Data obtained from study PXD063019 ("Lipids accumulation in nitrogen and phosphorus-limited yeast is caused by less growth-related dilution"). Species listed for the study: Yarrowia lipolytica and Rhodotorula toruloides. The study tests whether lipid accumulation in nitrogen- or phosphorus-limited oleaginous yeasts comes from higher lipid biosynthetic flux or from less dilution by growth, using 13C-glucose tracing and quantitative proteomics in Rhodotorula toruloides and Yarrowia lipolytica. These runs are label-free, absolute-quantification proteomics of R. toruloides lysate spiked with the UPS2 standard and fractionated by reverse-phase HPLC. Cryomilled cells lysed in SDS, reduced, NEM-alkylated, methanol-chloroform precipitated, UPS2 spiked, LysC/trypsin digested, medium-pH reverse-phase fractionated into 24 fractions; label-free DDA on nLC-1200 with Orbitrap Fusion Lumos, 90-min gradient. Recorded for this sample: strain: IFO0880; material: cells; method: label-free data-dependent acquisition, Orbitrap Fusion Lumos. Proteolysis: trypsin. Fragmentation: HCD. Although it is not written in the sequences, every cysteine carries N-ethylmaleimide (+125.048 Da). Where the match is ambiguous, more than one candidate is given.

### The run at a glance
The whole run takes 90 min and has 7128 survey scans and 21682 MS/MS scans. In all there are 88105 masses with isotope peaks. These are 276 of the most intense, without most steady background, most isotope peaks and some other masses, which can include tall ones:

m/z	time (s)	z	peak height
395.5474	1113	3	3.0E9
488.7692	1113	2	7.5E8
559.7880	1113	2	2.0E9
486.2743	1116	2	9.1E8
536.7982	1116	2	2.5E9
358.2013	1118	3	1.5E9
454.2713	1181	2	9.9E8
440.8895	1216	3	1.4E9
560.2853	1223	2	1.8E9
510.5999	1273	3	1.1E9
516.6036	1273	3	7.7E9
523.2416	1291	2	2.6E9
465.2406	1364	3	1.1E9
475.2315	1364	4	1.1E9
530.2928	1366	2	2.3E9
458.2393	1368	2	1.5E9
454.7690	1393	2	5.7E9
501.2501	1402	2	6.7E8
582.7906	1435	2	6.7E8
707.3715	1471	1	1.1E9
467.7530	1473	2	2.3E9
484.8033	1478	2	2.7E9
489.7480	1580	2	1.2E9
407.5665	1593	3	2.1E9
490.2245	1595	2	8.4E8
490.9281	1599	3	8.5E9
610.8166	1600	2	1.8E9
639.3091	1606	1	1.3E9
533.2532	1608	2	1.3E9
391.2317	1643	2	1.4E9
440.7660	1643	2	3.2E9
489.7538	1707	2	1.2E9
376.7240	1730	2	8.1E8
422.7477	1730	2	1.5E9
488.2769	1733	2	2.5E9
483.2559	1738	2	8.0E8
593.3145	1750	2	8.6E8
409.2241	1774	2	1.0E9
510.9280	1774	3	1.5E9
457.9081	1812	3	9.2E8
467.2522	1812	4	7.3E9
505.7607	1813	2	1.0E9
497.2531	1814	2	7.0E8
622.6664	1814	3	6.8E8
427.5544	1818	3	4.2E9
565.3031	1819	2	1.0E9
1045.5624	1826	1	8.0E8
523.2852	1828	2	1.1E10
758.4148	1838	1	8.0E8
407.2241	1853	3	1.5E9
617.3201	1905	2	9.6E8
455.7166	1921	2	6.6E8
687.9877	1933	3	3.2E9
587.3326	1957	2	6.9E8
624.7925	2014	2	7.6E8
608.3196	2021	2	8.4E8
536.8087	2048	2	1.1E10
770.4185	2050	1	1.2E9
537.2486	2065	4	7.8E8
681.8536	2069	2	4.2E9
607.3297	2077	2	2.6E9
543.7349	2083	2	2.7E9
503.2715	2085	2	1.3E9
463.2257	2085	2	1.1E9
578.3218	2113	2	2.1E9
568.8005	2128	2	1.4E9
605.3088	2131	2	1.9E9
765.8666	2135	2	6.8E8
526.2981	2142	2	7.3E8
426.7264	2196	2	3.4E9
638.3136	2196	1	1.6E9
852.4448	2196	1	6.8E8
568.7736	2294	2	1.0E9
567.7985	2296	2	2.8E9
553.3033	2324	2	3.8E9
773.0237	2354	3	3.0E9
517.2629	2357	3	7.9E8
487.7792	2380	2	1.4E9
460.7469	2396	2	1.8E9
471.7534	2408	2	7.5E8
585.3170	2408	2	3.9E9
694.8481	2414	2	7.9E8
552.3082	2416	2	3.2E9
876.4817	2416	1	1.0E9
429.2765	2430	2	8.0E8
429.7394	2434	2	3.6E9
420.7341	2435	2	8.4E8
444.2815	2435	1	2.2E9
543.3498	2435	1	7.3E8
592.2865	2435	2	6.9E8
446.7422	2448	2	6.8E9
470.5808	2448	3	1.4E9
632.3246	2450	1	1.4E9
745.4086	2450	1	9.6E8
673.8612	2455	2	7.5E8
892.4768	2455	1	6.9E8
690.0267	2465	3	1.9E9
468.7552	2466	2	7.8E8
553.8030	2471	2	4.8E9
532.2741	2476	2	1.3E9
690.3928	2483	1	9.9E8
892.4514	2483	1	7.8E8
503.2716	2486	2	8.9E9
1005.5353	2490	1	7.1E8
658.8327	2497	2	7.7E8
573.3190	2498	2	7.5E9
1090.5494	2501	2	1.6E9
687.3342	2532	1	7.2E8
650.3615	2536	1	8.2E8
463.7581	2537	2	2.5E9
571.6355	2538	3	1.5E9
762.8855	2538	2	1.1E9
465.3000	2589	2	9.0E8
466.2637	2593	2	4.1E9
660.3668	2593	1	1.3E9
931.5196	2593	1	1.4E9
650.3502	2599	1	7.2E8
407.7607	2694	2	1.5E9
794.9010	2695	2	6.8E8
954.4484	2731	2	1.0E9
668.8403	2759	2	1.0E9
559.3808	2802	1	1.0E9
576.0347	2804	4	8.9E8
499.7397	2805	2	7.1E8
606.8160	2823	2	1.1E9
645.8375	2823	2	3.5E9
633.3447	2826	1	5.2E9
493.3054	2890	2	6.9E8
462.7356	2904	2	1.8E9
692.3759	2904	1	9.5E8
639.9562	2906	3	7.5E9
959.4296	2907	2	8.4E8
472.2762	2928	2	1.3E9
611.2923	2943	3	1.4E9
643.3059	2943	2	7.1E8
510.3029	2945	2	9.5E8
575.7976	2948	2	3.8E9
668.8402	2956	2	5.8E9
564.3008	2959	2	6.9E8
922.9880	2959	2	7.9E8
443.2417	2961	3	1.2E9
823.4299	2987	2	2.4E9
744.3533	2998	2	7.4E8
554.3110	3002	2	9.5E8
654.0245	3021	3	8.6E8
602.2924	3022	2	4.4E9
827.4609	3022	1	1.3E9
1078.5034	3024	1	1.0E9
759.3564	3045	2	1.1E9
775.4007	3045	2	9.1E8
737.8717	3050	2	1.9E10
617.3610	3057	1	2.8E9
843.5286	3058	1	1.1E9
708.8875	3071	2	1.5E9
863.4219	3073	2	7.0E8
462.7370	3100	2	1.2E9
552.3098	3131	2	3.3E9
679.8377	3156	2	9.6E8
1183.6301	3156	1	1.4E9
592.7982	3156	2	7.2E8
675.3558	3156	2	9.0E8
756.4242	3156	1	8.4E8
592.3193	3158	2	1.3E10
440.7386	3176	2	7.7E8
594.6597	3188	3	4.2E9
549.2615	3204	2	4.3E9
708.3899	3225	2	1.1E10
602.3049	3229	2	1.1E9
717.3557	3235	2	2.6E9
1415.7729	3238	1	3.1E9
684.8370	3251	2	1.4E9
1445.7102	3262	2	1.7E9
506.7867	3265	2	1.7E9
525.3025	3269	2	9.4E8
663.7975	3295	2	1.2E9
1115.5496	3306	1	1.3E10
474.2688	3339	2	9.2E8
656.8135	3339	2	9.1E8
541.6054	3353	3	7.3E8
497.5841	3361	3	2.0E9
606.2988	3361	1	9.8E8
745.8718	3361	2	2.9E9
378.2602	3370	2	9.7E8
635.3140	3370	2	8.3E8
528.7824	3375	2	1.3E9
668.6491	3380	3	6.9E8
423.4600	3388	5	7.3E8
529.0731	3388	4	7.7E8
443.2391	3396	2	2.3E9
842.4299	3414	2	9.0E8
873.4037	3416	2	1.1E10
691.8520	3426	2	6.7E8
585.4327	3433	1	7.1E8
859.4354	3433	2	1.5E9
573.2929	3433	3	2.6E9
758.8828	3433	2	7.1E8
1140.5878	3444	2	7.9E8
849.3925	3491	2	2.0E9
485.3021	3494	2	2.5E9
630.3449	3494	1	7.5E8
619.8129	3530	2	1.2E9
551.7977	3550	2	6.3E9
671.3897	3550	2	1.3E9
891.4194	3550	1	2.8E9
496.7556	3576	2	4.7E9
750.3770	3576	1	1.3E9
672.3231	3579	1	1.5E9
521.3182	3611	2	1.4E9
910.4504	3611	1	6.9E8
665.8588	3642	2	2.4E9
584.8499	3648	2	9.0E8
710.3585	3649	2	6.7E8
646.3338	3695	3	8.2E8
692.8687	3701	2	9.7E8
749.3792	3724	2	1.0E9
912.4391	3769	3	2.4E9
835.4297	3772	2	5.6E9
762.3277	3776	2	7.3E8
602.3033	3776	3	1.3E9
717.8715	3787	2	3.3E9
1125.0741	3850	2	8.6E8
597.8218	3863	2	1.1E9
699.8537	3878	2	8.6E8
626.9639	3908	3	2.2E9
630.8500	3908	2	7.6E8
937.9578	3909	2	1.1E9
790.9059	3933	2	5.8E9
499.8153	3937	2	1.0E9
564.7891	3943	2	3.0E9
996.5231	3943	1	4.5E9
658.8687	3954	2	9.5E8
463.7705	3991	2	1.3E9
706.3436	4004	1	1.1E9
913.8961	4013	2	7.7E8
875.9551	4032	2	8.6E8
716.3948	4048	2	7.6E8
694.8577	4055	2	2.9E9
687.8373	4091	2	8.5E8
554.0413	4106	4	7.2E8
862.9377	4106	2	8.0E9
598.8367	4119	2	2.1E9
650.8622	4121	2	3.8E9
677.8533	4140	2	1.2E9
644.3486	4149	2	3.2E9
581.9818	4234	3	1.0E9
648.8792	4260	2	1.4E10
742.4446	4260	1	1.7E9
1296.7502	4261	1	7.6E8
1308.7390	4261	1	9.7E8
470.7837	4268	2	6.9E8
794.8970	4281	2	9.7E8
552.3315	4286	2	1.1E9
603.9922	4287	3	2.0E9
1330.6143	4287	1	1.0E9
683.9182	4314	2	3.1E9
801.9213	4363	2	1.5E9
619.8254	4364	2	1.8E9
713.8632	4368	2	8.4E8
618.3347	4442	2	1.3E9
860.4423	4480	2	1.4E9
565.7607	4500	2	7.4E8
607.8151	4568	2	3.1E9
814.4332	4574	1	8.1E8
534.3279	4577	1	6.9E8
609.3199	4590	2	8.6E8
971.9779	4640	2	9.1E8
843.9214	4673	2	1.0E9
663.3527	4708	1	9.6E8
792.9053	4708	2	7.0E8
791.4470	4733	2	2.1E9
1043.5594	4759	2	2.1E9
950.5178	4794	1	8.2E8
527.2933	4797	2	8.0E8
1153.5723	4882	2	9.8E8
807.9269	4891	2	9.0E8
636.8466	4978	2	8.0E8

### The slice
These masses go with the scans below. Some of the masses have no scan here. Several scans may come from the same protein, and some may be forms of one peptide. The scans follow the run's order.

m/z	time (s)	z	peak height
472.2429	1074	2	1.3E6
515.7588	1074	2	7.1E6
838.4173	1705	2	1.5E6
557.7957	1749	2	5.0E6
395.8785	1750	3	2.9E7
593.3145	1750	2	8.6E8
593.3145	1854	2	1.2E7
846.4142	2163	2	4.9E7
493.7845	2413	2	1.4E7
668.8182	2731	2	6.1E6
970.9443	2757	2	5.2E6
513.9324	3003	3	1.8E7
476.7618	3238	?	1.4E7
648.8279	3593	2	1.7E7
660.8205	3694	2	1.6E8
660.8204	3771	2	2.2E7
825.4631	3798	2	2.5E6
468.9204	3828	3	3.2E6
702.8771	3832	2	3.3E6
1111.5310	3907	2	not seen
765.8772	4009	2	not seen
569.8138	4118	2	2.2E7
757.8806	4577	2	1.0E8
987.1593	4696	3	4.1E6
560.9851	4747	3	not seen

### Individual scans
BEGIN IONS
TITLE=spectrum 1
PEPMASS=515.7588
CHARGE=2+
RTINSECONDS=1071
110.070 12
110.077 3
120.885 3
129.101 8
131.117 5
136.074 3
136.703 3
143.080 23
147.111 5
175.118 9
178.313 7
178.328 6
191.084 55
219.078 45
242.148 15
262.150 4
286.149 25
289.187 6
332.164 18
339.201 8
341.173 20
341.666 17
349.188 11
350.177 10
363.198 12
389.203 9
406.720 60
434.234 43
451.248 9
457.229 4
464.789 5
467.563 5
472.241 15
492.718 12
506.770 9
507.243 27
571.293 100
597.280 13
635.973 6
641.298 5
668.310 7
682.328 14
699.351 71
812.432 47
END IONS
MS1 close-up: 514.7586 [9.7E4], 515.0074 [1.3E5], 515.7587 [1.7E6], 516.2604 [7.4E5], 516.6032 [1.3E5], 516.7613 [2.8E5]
Annotated peaks:
- 110.070: immonium H
- 175.118: y1
- 191.084: a2
- 219.078: b2
- 242.148: internal-LQ
- 262.150: y2
- 286.149: y5 2+
- 332.164: b3
- 341.173: y6-H2O 2+
- 341.666: y6-NH3 2+
- 350.177: y6 2+
- 363.198: y3
- 406.720: y7 2+
- 434.234: y4
- 472.241: y8 2+
- 507.243: parent-NH3 2+
- 571.293: y5
- 597.280: b5
- 668.310: b6
- 682.328: y6-NH3
- 699.351: y6
- 812.432: y7
Assignment: SMLQHATSR
Confidence: 0.99

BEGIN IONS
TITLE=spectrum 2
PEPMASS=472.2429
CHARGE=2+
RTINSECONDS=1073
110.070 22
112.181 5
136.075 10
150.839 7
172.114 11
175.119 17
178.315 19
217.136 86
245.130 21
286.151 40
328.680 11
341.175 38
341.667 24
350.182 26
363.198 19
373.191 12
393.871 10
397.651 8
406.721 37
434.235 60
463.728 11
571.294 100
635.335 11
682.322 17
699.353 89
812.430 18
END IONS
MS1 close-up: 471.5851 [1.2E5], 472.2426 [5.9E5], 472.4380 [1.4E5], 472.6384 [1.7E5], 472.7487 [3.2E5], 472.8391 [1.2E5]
Compared with scan 1, the neutral mass is about 87.03 Da lighter. The two peak together, so the shorter may have broken off the longer in the ion source. Shared peaks include that scan's y3, y4, y5, y5 2+, y6, y6 2+, y7 and y7 2+. Shifted by that mass: that scan's b3 to 245.130 (b2 here).
Annotated peaks:
- 110.070: immonium H
- 175.119: y1
- 217.136: a2
- 245.130: b2
- 286.151: y5 2+
- 341.175: y6-H2O 2+
- 341.667: b6 2+
- 350.182: y6 2+
- 363.198: y3
- 373.191: b3
- 406.721: y7 2+
- 434.235: y4
- 463.728: parent-NH3 2+
- 571.294: y5
- 699.353: y6
- 812.430: y7
Assignment: MLQHATSR
Confidence: 0.99

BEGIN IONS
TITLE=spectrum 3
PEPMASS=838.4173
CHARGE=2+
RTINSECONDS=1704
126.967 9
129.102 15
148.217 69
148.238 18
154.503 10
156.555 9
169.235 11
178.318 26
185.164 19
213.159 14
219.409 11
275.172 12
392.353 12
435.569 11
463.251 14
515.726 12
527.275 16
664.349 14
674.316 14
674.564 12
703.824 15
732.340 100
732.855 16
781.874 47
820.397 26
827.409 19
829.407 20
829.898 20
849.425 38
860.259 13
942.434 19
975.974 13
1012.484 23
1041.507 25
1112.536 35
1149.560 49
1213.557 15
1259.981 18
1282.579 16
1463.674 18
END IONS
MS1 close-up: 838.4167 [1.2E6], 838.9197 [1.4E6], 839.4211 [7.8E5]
Annotated peaks:
- 129.102: y1-H2O
- 185.164: a2
- 213.159: b2
- 275.172: y2
- 463.251: y4
- 527.275: b5
- 664.349: b6
- 703.824: y12 2+
- 732.340: y13 2+
- 781.874: y14 2+
- 827.409: b7
- 829.407: parent-H2O 2+
- 829.898: parent-NH3 2+
- 849.425: y8
- 942.434: b8
- 1012.484: y9
- 1041.507: b9
- 1112.536: b10
- 1149.560: y10
- 1463.674: y13
Assignment: IVGQEHYDVATSTQK
Confidence: 0.99

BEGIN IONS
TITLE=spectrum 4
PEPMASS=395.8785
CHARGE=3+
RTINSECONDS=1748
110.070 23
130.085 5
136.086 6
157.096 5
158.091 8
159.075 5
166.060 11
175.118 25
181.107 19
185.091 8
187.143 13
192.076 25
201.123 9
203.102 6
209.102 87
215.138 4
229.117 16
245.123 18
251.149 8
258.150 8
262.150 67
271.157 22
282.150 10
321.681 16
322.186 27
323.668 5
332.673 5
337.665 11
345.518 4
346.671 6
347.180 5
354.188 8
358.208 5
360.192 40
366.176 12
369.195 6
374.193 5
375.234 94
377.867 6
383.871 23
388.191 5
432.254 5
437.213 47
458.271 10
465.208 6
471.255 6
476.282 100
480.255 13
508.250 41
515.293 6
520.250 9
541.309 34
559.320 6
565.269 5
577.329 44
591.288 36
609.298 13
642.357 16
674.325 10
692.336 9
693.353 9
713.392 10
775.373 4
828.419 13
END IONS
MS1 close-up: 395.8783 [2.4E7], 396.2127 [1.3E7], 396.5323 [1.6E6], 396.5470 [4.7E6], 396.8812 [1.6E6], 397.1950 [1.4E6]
Annotated peaks:
- 110.070: immonium H
- 158.091: y1-NH3
- 175.118: y1
- 181.107: a2
- 185.091: internal-TT-H2O
- 187.143: internal-TL-CO
- 201.123: internal-LS
- 203.102: internal-TT
- 209.102: b2
- 215.138: internal-TL
- 229.117: internal-LD
- 245.123: y2-NH3
- 251.149: internal-HL
- 262.150: y2
- 322.186: b3
- 346.671: b7-H2O 2+
- 358.208: y3-NH3
- 366.176: internal-HLD
- 375.234: y3
- 437.213: b4
- 458.271: y4-H2O
- 476.282: y4
- 480.255: y9-H2O 2+
- 508.250: b5
- 559.320: y5-H2O
- 577.329: y5
- 591.288: b6-H2O
- 609.298: b6
- 692.336: b7-H2O
Assignment: AHLDATTTLSR
Confidence: 0.99

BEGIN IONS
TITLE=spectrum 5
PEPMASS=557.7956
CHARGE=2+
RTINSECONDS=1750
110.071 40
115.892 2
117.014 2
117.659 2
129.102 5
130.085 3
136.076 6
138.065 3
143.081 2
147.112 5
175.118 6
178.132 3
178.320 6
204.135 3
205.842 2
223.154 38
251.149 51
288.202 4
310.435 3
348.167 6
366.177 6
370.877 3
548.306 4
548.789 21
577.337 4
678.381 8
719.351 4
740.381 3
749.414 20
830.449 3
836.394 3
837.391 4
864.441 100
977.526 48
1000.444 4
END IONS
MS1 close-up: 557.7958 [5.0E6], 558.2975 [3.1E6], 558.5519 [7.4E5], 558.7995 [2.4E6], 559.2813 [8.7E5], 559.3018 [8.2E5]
Compared with scan 4, the neutral mass is about 71.04 Da lighter. The two peak together, so the shorter may have broken off the longer in the ion source. Shared peaks include scan 4's y1 and y5. Moved by the same mass: that scan's b3 to 251.149 (b2 here), b4 to 366.177 (b3 here).
Annotated peaks:
- 110.071: immonium H
- 175.118: y1
- 223.154: a2
- 251.149: b2
- 348.167: b3-H2O
- 366.177: b3
- 548.789: parent-H2O 2+
- 577.337: y5
- 678.381: y6
- 749.414: y7
- 864.441: y8
- 977.526: y9
Assignment: HLDATTTLSR
Confidence: 0.99

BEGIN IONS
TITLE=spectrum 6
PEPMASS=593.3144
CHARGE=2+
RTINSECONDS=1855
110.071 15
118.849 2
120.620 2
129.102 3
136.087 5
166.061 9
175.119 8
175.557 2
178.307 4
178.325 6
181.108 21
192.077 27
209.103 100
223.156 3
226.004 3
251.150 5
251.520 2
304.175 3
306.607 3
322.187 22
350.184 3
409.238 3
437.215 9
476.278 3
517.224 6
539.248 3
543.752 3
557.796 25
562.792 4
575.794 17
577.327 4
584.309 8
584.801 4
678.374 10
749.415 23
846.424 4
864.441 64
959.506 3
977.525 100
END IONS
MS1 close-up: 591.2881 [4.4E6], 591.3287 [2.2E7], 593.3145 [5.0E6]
The same neutral mass as scan 4, in a different charge state, but 2 min later. Recurring here: scan 4's b2, b3, b4, y1, y4 and y5.
Annotated peaks:
- 110.071: immonium H
- 175.119: y1
- 181.108: a2
- 209.103: b2
- 223.156: internal-HL-CO
- 251.150: internal-HL
- 304.175: b3-H2O
- 322.187: b3
- 437.215: b4
- 476.278: y4
- 557.796: y10 2+
- 577.327: y5
- 584.309: parent-H2O 2+
- 584.801: parent-NH3 2+
- 678.374: y6
- 749.415: y7
- 846.424: y8-H2O
- 864.441: y8
- 977.525: y9
Assignment: AHLDATTTLSR
Confidence: 0.99

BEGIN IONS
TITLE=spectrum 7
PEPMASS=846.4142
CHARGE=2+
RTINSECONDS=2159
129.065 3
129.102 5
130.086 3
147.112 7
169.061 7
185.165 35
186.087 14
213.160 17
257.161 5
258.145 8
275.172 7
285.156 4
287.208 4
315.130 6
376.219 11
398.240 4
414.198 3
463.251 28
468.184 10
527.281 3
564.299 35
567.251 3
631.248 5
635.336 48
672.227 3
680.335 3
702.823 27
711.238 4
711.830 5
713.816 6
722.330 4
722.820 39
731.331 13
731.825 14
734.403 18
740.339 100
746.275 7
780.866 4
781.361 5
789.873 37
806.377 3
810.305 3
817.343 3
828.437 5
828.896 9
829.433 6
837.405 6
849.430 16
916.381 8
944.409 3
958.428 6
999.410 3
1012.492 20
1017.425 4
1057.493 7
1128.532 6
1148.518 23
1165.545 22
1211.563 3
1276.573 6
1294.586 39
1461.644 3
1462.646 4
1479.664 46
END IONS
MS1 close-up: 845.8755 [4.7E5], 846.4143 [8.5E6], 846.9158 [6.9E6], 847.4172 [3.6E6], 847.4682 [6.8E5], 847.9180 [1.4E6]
Against scan 3, the neutral mass is about 15.99 Da heavier. The peaks in common include that scan's b2, b5, y2, y4, y8 and y9. Shifted by that mass: that scan's b6 to 680.335, b8 to 958.428, b9 to 1057.493, b10 to 1128.532, y10 to 1165.545.
Annotated peaks:
- 129.102: y1-H2O
- 130.086: y1-NH3
- 147.112: y1
- 185.165: a2
- 186.087: internal-GQ
- 213.160: b2
- 257.161: y2-H2O
- 258.145: y2-NH3
- 275.172: y2
- 285.156: internal-VGQ
- 315.130: internal-GQE
- 376.219: y3
- 398.240: b4
- 414.198: internal-VGQE
- 463.251: y4
- 468.184: internal-GQEH(+15.99)
- 527.281: b5
- 564.299: y5
- 635.336: y6
- 680.335: b6
- 702.823: y12-H2O 2+
- 711.830: y12 2+
- 731.331: y13-H2O 2+
- 731.825: y13-NH3 2+
- 734.403: y7
- 740.339: y13 2+
- 780.866: y14-H2O 2+
- 781.361: y14-NH3 2+
- 789.873: y14 2+
- 837.405: parent-H2O 2+
- 849.430: y8
- 958.428: b8
- 1012.492: y9
- 1057.493: b9
- 1128.532: b10
- 1148.518: y10-NH3
- 1165.545: y10
- 1211.563: b11-H2O
- 1276.573: y11-H2O
- 1294.586: y11
- 1462.646: y13-NH3
- 1479.664: y13
Assignment: IVGQEH(+15.99)YDVATSTQK
Confidence: 0.90

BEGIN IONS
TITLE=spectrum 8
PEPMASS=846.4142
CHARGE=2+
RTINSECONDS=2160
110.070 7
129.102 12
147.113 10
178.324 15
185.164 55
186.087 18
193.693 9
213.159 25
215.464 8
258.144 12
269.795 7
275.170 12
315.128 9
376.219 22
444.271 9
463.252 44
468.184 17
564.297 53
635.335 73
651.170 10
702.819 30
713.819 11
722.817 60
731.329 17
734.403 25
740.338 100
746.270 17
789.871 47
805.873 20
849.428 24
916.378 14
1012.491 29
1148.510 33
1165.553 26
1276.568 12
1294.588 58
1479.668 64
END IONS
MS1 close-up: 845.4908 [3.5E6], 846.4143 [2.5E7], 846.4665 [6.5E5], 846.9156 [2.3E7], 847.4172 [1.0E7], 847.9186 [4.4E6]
The same precursor as scan 7 and at about the same time. Shared peaks include scan 7's y7, y8, y9, y10, y11, y13, y13 2+ and y14 2+.
Annotated peaks:
- 110.070: immonium H
- 129.102: y1-H2O
- 147.113: y1
- 185.164: a2
- 186.087: internal-GQ
- 213.159: b2
- 258.144: y2-NH3
- 275.170: y2
- 315.128: internal-GQE
- 376.219: y3
- 463.252: y4
- 468.184: internal-GQEH(+15.99)
- 564.297: y5
- 635.335: y6
- 702.819: y12-H2O 2+
- 731.329: y13-H2O 2+
- 734.403: y7
- 740.338: y13 2+
- 789.871: y14 2+
- 849.428: y8
- 1012.491: y9
- 1148.510: y10-NH3
- 1165.553: y10
- 1276.568: y11-H2O
- 1294.588: y11
- 1479.668: y13
Assignment: IVGQEH(+15.99)YDVATSTQK
Confidence: 0.90

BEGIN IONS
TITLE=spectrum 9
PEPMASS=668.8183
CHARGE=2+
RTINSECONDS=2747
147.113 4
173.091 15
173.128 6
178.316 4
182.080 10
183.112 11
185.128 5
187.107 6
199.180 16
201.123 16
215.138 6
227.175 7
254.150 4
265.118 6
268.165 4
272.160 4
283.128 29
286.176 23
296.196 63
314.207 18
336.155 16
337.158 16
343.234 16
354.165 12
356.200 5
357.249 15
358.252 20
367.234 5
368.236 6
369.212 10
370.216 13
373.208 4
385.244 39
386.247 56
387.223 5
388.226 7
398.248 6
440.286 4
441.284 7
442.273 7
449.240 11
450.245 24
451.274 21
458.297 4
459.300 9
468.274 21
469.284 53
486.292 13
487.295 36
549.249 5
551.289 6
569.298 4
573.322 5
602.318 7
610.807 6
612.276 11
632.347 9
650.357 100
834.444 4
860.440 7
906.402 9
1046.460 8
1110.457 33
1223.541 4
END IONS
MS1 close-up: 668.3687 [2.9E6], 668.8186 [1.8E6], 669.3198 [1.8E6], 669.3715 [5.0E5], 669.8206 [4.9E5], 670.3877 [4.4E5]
Annotated peaks:
- 147.113: y1
- 199.180: a2
- 227.175: b2
- 367.234: b4-CH4SO
- 549.249: y5
- 612.276: y11 2+
- 906.402: y8
- 1046.460: y10-CH4SO
- 1110.457: y10
- 1223.541: y11
Assignment: ILGM(+15.99)DELSEADK
Confidence: 0.65
Other candidates: anything else (prob. 0.35)

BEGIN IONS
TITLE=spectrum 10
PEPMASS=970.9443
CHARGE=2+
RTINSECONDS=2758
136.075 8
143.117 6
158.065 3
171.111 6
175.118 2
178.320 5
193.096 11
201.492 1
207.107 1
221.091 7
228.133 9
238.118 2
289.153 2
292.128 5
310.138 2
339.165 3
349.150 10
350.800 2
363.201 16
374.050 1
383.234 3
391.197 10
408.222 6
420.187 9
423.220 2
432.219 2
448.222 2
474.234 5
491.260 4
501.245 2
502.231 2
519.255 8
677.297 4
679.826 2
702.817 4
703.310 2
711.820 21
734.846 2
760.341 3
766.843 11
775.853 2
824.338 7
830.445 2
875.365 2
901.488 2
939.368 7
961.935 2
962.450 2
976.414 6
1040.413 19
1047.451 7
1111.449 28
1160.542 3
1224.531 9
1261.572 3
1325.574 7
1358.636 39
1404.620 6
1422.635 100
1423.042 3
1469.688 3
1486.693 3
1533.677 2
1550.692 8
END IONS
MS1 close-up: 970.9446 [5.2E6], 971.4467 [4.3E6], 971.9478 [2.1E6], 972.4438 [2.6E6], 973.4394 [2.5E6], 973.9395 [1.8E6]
Annotated peaks:
- 136.075: immonium Y
- 143.117: a2
- 171.111: b2
- 175.118: y1
- 193.096: internal-GY-CO
- 221.091: internal-GY
- 228.133: b3
- 292.128: internal-YQ
- 349.150: internal-GYQ
- 363.201: a4
- 391.197: b4
- 432.219: y3
- 491.260: a5
- 501.245: b5-H2O
- 502.231: b5-NH3
- 519.255: b5
- 677.297: y6
- 702.817: y13-H2O 2+
- 703.310: y13-NH3 2+
- 711.820: y13 2+
- 760.341: y7-CH4SO
- 766.843: y14-H2O 2+
- 775.853: y14 2+
- 824.338: y7
- 830.445: b8
- 875.365: y8-CH4SO
- 939.368: y8
- 961.935: parent-H2O 2+
- 976.414: y9-CH4SO
- 1040.413: y9
- 1047.451: y10-CH4SO
- 1111.449: y10
- 1160.542: y11-CH4SO
- 1224.531: y11
- 1325.574: y12
- 1358.636: y13-CH4SO
- 1404.620: y13-H2O
- 1422.635: y13
- 1486.693: y14-CH4SO
- 1533.677: y14-NH3
- 1550.692: y14
Assignment: AVGYQPTLATDM(+15.99)GGMQER
Confidence: 0.95

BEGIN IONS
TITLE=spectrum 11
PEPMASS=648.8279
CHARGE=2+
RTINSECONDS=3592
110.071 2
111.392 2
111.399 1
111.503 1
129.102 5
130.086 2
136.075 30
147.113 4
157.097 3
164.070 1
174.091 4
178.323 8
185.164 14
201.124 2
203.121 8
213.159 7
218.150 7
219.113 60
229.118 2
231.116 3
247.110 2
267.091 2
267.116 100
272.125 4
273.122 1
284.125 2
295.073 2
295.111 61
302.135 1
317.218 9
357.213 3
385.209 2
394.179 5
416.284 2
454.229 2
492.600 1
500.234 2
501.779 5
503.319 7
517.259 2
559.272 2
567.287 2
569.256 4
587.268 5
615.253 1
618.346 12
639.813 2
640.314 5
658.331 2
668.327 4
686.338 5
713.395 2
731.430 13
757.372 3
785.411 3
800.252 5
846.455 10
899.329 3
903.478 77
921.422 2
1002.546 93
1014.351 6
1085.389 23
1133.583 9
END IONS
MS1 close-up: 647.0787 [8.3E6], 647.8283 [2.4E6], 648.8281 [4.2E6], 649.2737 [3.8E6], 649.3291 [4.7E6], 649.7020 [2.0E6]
Annotated peaks:
- 129.102: y1-H2O
- 130.086: y1-NH3
- 136.075: immonium Y
- 147.113: y1
- 157.097: internal-VG
- 201.124: y2-NH3
- 203.121: internal-MV-CO
- 218.150: y2
- 229.118: internal-DI
- 231.116: internal-MV
- 267.116: a2
- 272.125: internal-VGD
- 284.125: internal-DSV-H2O
- 295.111: b2
- 302.135: internal-DSV
- 317.218: y3
- 357.213: y7-H2O 2+
- 385.209: internal-VGDI
- 394.179: b3
- 416.284: y4
- 501.779: y10 2+
- 503.319: y5
- 618.346: y6
- 640.314: parent-NH3 2+
- 731.430: y7
- 846.455: y8
- 903.478: y9
- 1002.546: y10
- 1133.583: y11
Assignment: YMVGDIDSVVAK
Confidence: 0.99

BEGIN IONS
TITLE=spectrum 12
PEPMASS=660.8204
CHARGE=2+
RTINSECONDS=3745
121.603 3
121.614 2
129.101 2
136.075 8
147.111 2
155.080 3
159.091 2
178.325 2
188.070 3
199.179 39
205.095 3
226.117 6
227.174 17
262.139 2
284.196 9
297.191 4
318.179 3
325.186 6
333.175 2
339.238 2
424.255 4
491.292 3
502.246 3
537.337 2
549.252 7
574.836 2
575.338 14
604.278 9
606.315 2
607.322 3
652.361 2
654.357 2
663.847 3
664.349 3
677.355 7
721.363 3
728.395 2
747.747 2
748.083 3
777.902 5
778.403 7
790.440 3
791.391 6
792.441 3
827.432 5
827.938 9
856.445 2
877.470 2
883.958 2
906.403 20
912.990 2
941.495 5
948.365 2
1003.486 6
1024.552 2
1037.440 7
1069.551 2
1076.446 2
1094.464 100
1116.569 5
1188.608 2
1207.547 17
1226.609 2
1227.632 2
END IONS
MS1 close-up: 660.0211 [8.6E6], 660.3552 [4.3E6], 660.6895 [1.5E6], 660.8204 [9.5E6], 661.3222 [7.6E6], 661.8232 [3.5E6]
Annotated peaks:
- 129.101: y1-H2O
- 147.111: y1
- 199.179: a2
- 227.174: b2
- 262.139: y2
- 284.196: b3
- 333.175: y3
- 549.252: y5
- 604.278: y11 2+
- 906.403: y8
- 1037.440: y9
- 1076.446: y10-H2O
- 1094.464: y10
- 1207.547: y11
Assignment: ILGMDELSEADK
Confidence: 0.99

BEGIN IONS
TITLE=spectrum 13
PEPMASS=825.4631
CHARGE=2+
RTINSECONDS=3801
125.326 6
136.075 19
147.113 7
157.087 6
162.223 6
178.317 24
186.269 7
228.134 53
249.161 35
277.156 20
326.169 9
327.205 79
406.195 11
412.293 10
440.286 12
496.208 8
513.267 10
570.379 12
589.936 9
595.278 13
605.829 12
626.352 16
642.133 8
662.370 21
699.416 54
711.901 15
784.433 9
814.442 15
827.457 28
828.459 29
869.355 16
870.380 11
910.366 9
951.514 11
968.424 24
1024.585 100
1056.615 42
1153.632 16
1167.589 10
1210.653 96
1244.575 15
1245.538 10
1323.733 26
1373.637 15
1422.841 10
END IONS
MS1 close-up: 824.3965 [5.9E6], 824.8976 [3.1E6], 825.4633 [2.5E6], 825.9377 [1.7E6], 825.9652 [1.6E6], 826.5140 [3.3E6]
Annotated peaks:
- 147.113: y1
- 228.134: b2
- 327.205: b3
- 412.293: a4
- 440.286: b4
- 570.379: y5
- 605.829: y11 2+
- 626.352: b6
- 662.370: y12 2+
- 699.416: y6
- 711.901: y13 2+
- 814.442: y7
- 951.514: b9
- 1024.585: y9
- 1153.632: y10
- 1210.653: y11
- 1323.733: y12
Assignment: INVIGEPIDERGPIK
Confidence: 0.99

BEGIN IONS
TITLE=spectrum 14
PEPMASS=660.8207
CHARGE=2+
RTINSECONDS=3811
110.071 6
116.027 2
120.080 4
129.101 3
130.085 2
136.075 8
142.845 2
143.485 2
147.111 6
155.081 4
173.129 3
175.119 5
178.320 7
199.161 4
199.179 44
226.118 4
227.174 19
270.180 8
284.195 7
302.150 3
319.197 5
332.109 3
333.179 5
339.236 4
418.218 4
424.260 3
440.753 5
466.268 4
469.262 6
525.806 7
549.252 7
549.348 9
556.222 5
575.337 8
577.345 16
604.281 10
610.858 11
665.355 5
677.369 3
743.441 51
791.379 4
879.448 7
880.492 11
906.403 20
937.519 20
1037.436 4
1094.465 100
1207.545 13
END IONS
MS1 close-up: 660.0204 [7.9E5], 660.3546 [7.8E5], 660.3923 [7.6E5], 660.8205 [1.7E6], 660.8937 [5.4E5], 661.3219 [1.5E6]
Same precursor as scan 12. Recurring here: that scan's y1, y3, y5, y8, y9, y10, y11 and y11 2+.
Annotated peaks:
- 129.101: y1-H2O
- 130.085: y1-NH3
- 147.111: y1
- 199.179: a2
- 227.174: b2
- 284.195: b3
- 302.150: internal-LGM
- 333.179: y3
- 549.252: y5
- 604.281: y11 2+
- 791.379: y7
- 906.403: y8
- 1037.436: y9
- 1094.465: y10
- 1207.545: y11
Assignment: ILGMDELSEADK
Confidence: 0.99

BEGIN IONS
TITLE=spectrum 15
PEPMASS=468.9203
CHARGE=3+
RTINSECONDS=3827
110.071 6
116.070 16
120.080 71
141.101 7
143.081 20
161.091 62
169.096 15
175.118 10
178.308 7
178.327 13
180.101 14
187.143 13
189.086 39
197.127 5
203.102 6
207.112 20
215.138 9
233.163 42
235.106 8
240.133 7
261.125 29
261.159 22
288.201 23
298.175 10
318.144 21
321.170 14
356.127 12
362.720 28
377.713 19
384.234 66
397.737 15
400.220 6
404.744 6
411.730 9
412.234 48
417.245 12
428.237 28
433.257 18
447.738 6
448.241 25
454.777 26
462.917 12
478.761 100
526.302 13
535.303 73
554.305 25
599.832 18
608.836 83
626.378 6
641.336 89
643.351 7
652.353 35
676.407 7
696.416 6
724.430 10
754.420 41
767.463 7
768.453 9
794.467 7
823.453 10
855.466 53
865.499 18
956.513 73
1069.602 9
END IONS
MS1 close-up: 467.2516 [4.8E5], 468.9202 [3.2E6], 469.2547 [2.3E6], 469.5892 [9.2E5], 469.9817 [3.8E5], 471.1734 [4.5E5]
Annotated peaks:
- 110.071: immonium H
- 120.080: immonium F
- 161.091: a2
- 175.118: y1
- 187.143: internal-LT-CO
- 189.086: b2
- 197.127: internal-LT-H2O
- 203.102: internal-TT
- 207.112: internal-SF-CO
- 215.138: internal-LT
- 233.163: internal-FL-CO
- 235.106: internal-SF
- 261.159: internal-FL
- 288.201: y2
- 318.144: b3-H2O
- 321.170: y5 2+
- 377.713: y6 2+
- 400.220: y3-NH3
- 417.245: y3
- 428.237: y7 2+
- 462.917: parent-H2O 3+
- 478.761: y8 2+
- 526.302: y9-H2O 2+
- 535.303: y9 2+
- 554.305: y4
- 599.832: y10-H2O 2+
- 608.836: y10 2+
- 641.336: y5
- 643.351: y11-H2O 2+
- 652.353: y11 2+
- 754.420: y6
- 855.466: y7
- 956.513: y8
- 1069.602: y9
Assignment: TSFLTTISHEIR
Confidence: 0.99

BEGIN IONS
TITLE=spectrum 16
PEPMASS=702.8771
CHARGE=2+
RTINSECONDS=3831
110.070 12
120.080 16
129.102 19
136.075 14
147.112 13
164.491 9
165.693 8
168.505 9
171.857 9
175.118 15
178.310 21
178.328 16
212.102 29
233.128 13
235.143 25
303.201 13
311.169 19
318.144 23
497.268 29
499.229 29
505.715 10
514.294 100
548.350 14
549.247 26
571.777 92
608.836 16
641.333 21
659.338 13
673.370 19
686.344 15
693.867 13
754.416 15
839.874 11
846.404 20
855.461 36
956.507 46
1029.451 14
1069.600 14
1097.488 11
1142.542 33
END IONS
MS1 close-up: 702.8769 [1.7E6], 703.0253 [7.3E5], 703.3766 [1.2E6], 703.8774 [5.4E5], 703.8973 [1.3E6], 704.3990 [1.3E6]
Same neutral mass as scan 15, at another charge and at about the same time. The peaks in common include that scan's y1, y5, y6, y7, y8, y9 and y10 2+.
Annotated peaks:
- 110.070: immonium H
- 120.080: immonium F
- 175.118: y1
- 318.144: b3-H2O
- 608.836: y10 2+
- 641.333: y5
- 693.867: parent-H2O 2+
- 754.416: y6
- 855.461: y7
- 956.507: y8
- 1069.600: y9
Assignment: TSFLTTISHEIR
Confidence: 0.99

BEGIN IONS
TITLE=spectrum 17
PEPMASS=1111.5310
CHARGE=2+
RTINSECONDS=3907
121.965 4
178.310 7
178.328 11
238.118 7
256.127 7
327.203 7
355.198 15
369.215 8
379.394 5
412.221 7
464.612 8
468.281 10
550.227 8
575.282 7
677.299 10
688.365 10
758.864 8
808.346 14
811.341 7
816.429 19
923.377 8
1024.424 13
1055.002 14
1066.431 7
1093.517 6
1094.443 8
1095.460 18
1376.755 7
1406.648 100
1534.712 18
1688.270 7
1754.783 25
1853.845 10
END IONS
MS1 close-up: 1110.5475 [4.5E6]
Annotated peaks:
- 355.198: internal-PSAV
- 369.215: b4
- 412.221: internal-PSAVG
- 468.281: b5
- 575.282: internal-PSAVGY
- 677.299: y6
- 688.365: b7
- 808.346: y7
- 816.429: b8
- 923.377: y8
- 1024.424: y9
- 1055.002: y20 2+
- 1095.460: y10
- 1406.648: y13
- 1534.712: y14
- 1754.783: y16
- 1853.845: y17
Assignment: IPSAVGYQPTLATDMGGMQER
Confidence: 0.99

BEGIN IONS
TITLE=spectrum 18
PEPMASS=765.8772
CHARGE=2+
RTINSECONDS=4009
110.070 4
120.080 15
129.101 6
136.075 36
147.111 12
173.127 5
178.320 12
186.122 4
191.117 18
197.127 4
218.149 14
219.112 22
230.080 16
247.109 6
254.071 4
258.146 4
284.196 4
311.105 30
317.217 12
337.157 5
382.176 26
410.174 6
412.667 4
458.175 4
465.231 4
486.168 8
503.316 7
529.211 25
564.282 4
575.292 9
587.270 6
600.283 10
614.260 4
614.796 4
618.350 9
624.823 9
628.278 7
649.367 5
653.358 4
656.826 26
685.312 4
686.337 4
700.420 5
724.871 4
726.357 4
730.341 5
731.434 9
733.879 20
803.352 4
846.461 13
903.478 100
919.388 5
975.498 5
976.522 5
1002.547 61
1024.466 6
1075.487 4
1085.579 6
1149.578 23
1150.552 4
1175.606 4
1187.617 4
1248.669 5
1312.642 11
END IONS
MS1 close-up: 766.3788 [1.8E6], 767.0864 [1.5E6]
Compared with scan 11, this peptide measures about 234.10 Da heavier. Recurring here: scan 11's y2, y3, y5, y6, y7, y8, y9 and y10. Shifted by that mass: scan 11's b2 to 529.211 (b4 here), b3 to 628.278 (b5 here).
Annotated peaks:
- 120.080: immonium F
- 129.101: y1-H2O
- 136.075: immonium Y
- 147.111: y1
- 191.117: a2
- 218.149: y2
- 219.112: b2
- 247.109: internal-M(+15.99)V
- 311.105: internal-YM(+15.99)
- 317.217: y3
- 382.176: b3
- 410.174: internal-YM(+15.99)V
- 458.175: internal-FYM(+15.99)
- 503.316: y5
- 529.211: b4
- 564.282: b5-CH4SO
- 575.292: y11 2+
- 600.283: a5
- 618.350: y6
- 624.823: y12-CH4SO 2+
- 628.278: b5
- 656.826: y12 2+
- 731.434: y7
- 733.879: parent-CH4SO 2+
- 846.461: y8
- 903.478: y9
- 1002.547: y10
- 1085.579: y11-CH4SO
- 1149.578: y11
- 1312.642: y12
Assignment: AFYM(+15.99)VGDIDSVVAK
Confidence: 0.99

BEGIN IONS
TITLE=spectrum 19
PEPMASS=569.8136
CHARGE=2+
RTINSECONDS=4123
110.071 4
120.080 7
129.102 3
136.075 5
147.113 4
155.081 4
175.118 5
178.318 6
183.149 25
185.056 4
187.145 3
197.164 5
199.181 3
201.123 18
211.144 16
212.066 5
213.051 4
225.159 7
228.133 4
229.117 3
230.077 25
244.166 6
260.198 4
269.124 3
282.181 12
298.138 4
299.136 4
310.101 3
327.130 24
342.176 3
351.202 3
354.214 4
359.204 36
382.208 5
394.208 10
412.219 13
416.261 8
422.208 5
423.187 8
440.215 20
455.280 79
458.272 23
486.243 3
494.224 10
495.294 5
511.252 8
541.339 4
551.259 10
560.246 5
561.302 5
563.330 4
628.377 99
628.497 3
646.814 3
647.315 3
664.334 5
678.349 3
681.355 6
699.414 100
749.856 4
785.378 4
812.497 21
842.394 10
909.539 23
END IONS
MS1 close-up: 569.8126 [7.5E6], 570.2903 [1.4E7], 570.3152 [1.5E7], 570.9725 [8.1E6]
Annotated peaks:
- 175.118: y1
- 183.149: internal-PL-CO
- 211.144: internal-PL
- 212.066: b2-H2O
- 213.051: b2-NH3
- 230.077: b2
- 282.181: internal-PLA
- 299.136: a3
- 310.101: b3-NH3
- 327.130: b3
- 342.176: y3-NH3
- 359.204: y3
- 412.219: a4
- 423.187: b4-NH3
- 440.215: b4
- 455.280: y9 2+
- 458.272: y4
- 494.224: b5-NH3
- 511.252: b5
- 561.302: parent-NH3 2+
- 628.377: y6
- 664.334: b7-NH3
- 681.355: b7
- 699.414: y7
- 812.497: y8
Assignment: DNPLAGLVPSR
Confidence: 0.99

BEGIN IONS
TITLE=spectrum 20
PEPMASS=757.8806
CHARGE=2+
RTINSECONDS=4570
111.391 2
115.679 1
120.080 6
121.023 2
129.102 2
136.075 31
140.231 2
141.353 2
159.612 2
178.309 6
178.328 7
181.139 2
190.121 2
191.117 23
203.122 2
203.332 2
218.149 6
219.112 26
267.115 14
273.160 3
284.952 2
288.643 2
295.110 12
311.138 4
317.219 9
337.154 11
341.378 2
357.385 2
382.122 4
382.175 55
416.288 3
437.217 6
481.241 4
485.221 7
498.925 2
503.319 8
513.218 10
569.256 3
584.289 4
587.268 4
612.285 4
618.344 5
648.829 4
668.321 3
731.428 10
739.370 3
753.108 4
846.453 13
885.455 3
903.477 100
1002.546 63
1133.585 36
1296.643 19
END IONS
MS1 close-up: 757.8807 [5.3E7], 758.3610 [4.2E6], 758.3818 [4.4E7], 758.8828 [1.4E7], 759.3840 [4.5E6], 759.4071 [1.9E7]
Compared with scan 18, the neutral mass is about 15.99 Da lighter. Recurring here: that scan's y2, y3, y5, y6, y7, y8, y9 and y10. Moved by the same mass, divided by the ion's charge: scan 18's b4 to 513.218, b5 to 612.285, y11 to 1133.585, y12 to 1296.643, y12 2+ to 648.829.
Annotated peaks:
- 120.080: immonium F
- 129.102: y1-H2O
- 136.075: immonium Y
- 191.117: a2
- 218.149: y2
- 219.112: b2
- 267.115: internal-YM-CO
- 295.110: internal-YM
- 311.138: internal-FY
- 317.219: y3
- 382.175: b3
- 416.288: y4
- 485.221: a4
- 503.319: y5
- 513.218: b4
- 584.289: a5
- 612.285: b5
- 618.344: y6
- 648.829: y12 2+
- 731.428: y7
- 846.453: y8
- 885.455: y9-H2O
- 903.477: y9
- 1002.546: y10
- 1133.585: y11
- 1296.643: y12
Assignment: AFYMVGDIDSVVAK
Confidence: 0.99

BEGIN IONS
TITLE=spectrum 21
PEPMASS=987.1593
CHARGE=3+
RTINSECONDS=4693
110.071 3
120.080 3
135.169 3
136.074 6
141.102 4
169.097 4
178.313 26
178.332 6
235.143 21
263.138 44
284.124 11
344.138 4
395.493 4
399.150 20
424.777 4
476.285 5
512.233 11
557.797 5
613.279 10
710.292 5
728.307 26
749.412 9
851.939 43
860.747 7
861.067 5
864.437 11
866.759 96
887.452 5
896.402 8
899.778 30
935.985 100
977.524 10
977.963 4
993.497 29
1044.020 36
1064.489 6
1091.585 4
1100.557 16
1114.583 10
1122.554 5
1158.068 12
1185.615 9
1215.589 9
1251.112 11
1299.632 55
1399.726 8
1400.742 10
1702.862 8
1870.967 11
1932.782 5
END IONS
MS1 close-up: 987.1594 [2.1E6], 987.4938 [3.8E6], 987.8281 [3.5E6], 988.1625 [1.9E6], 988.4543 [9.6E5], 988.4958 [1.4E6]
Relative to scan 6, the neutral mass is about 1773.84 Da heavier. The peaks in common include scan 6's y4, y7, y8, y9 and y10 2+.
Annotated peaks:
- 110.071: immonium H
- 120.080: immonium F
- 136.074: immonium Y
- 141.102: internal-PA-CO
- 169.097: internal-PA
- 235.143: a2
- 263.138: b2
- 284.124: internal-PAD
- 399.150: internal-PADD
- 476.285: y4
- 512.233: internal-PADDL
- 557.797: y10 2+
- 613.279: internal-PADDLT
- 749.412: y7
- 851.939: y16 2+
- 864.437: y8
- 866.759: y25 3+
- 887.452: y17 2+
- 899.778: y26 3+
- 935.985: y18 2+
- 977.524: y9
- 993.497: y19 2+
- 1044.020: y20 2+
- 1100.557: y21 2+
- 1114.583: y10
- 1158.068: y22 2+
- 1185.615: y11
- 1215.589: y23 2+
- 1251.112: y24 2+
- 1299.632: y25 2+
- 1702.862: y16
- 1870.967: y18
Assignment: VYVPADDLTDPAPATTFAHLDATTTLSR
Confidence: 0.99

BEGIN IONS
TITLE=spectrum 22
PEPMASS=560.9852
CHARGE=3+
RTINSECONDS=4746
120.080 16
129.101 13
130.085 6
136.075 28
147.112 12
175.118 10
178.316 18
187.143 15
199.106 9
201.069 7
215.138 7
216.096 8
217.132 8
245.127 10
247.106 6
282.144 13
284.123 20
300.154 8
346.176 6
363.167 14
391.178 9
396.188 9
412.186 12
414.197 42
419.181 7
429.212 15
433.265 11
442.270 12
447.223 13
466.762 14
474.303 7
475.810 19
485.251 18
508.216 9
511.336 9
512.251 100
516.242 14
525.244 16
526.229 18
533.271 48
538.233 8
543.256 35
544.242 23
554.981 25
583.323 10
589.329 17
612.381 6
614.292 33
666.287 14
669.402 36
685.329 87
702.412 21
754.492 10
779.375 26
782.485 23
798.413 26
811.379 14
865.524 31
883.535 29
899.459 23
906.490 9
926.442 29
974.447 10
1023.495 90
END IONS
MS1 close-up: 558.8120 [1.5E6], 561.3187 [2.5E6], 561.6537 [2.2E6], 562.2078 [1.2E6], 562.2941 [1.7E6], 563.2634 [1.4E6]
Annotated peaks:
- 120.080: immonium F
- 136.075: immonium Y
- 175.118: y1
- 433.265: b9-H2O 2+
- 442.270: b9 2+
- 485.251: y3
- 511.336: b5
- 554.981: parent-H2O 3+
- 612.381: b6
- 614.292: y4
- 669.402: b7
- 685.329: y5
- 754.492: a8
- 782.485: b8
- 798.413: y6
- 865.524: b9-H2O
- 883.535: b9
- 899.459: y7
Assignment: ARVALTGLTIAEYFR
Confidence: 0.99

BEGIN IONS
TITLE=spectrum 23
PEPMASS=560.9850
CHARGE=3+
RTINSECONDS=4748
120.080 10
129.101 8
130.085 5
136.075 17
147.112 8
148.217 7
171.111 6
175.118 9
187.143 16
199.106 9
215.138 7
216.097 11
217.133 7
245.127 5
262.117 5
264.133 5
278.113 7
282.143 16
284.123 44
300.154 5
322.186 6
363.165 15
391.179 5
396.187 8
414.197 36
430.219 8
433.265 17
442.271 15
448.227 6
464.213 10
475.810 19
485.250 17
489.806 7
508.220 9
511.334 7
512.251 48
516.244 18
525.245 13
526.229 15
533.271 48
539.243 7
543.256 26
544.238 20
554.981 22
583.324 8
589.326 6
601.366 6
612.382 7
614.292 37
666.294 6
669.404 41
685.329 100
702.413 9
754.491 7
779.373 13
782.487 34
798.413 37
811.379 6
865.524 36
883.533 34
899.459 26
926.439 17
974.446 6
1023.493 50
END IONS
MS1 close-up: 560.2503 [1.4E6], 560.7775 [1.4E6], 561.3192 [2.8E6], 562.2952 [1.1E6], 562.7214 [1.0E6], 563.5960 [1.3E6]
The same precursor as scan 22 and at about the same time. Recurring here: scan 22's b9, b9 2+, y1, y3, y4, y5, y6 and y7.
Annotated peaks:
- 120.080: immonium F
- 136.075: immonium Y
- 171.111: internal-VA
- 175.118: y1
- 187.143: internal-LT-CO
- 215.138: internal-LT
- 322.186: y2
- 433.265: b9-H2O 2+
- 442.271: b9 2+
- 485.250: y3
- 489.806: b10-H2O 2+
- 511.334: b5
- 554.981: parent-H2O 3+
- 612.382: b6
- 614.292: y4
- 669.404: b7
- 685.329: y5
- 754.491: a8
- 782.487: b8
- 798.413: y6
- 865.524: b9-H2O
- 883.533: b9
- 899.459: y7
Assignment: ARVALTGLTIAEYFR
Confidence: 0.99

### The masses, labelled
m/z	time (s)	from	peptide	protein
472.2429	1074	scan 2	MLQHATSR	FGENESH: predicted gene_7.9 protein (A0A0K3CFM0)
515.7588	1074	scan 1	SMLQHATSR	FGENESH: predicted gene_7.9 protein (A0A0K3CFM0)
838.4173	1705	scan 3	IVGQEHYDVATSTQK	ATP synthase subunit beta (A0A061BL56)
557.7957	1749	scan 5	HLDATTTLSR	ATP synthase subunit beta (A0A061BL56)
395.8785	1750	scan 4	AHLDATTTLSR	ATP synthase subunit beta (A0A061BL56)
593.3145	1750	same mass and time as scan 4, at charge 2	AHLDATTTLSR	ATP synthase subunit beta (A0A061BL56)
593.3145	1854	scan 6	AHLDATTTLSR	ATP synthase subunit beta (A0A061BL56)
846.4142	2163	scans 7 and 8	IVGQEH(+15.99)YDVATSTQK	ATP synthase subunit beta (A0A061BL56)
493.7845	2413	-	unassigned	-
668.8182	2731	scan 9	ILGM(+15.99)DELSEADK (uncertain)	ATP synthase subunit beta (A0A061BL56), if the peptide is right
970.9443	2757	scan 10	AVGYQPTLATDM(+15.99)GGMQER	ATP synthase subunit beta (A0A061BL56)
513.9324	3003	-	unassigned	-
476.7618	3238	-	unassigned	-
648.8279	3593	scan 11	YMVGDIDSVVAK	ATP synthase subunit beta (A0A061BL56)
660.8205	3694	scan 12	ILGMDELSEADK	ATP synthase subunit beta (A0A061BL56)
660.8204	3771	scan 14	ILGMDELSEADK	ATP synthase subunit beta (A0A061BL56)
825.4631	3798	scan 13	INVIGEPIDERGPIK	ATP synthase subunit beta (A0A061BL56)
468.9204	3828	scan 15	TSFLTTISHEIR	FGENESH: predicted gene_7.9 protein (A0A0K3CFM0)
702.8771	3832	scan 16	TSFLTTISHEIR	FGENESH: predicted gene_7.9 protein (A0A0K3CFM0)
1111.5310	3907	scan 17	IPSAVGYQPTLATDMGGMQER	ATP synthase subunit beta (A0A061BL56)
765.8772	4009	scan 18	AFYM(+15.99)VGDIDSVVAK	ATP synthase subunit beta (A0A061BL56)
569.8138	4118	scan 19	DNPLAGLVPSR	FGENESH: predicted gene_7.9 protein (A0A0K3CFM0)
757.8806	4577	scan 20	AFYMVGDIDSVVAK	ATP synthase subunit beta (A0A061BL56)
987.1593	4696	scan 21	VYVPADDLTDPAPATTFAHLDATTTLSR	ATP synthase subunit beta (A0A061BL56)
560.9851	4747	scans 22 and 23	ARVALTGLTIAEYFR	ATP synthase subunit beta (A0A061BL56)

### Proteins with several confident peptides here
- Scans 1, 2, 15, 16 and 19: 4 peptides of FGENESH: predicted gene_7.9 protein (FGENESH: predicted gene_7.9, A0A0K3CFM0). These scans cover residues 1332-1340, 1474-1484 and 1805-1816 of its 2266 residues.
- Scans 3, 4, 5, 6, 7, 8, 10, 11, 12, 13, 14, 17, 18, 20, 21, 22 and 23: 11 peptides of ATP synthase subunit beta (RHTO0S_15e02234g, A0A061BL56). These scans cover residues 153-167, 288-302, 333-353, 368-395, 420-434, 448-459 and 514-527 of its 539 residues. Scan 9 may belong here too.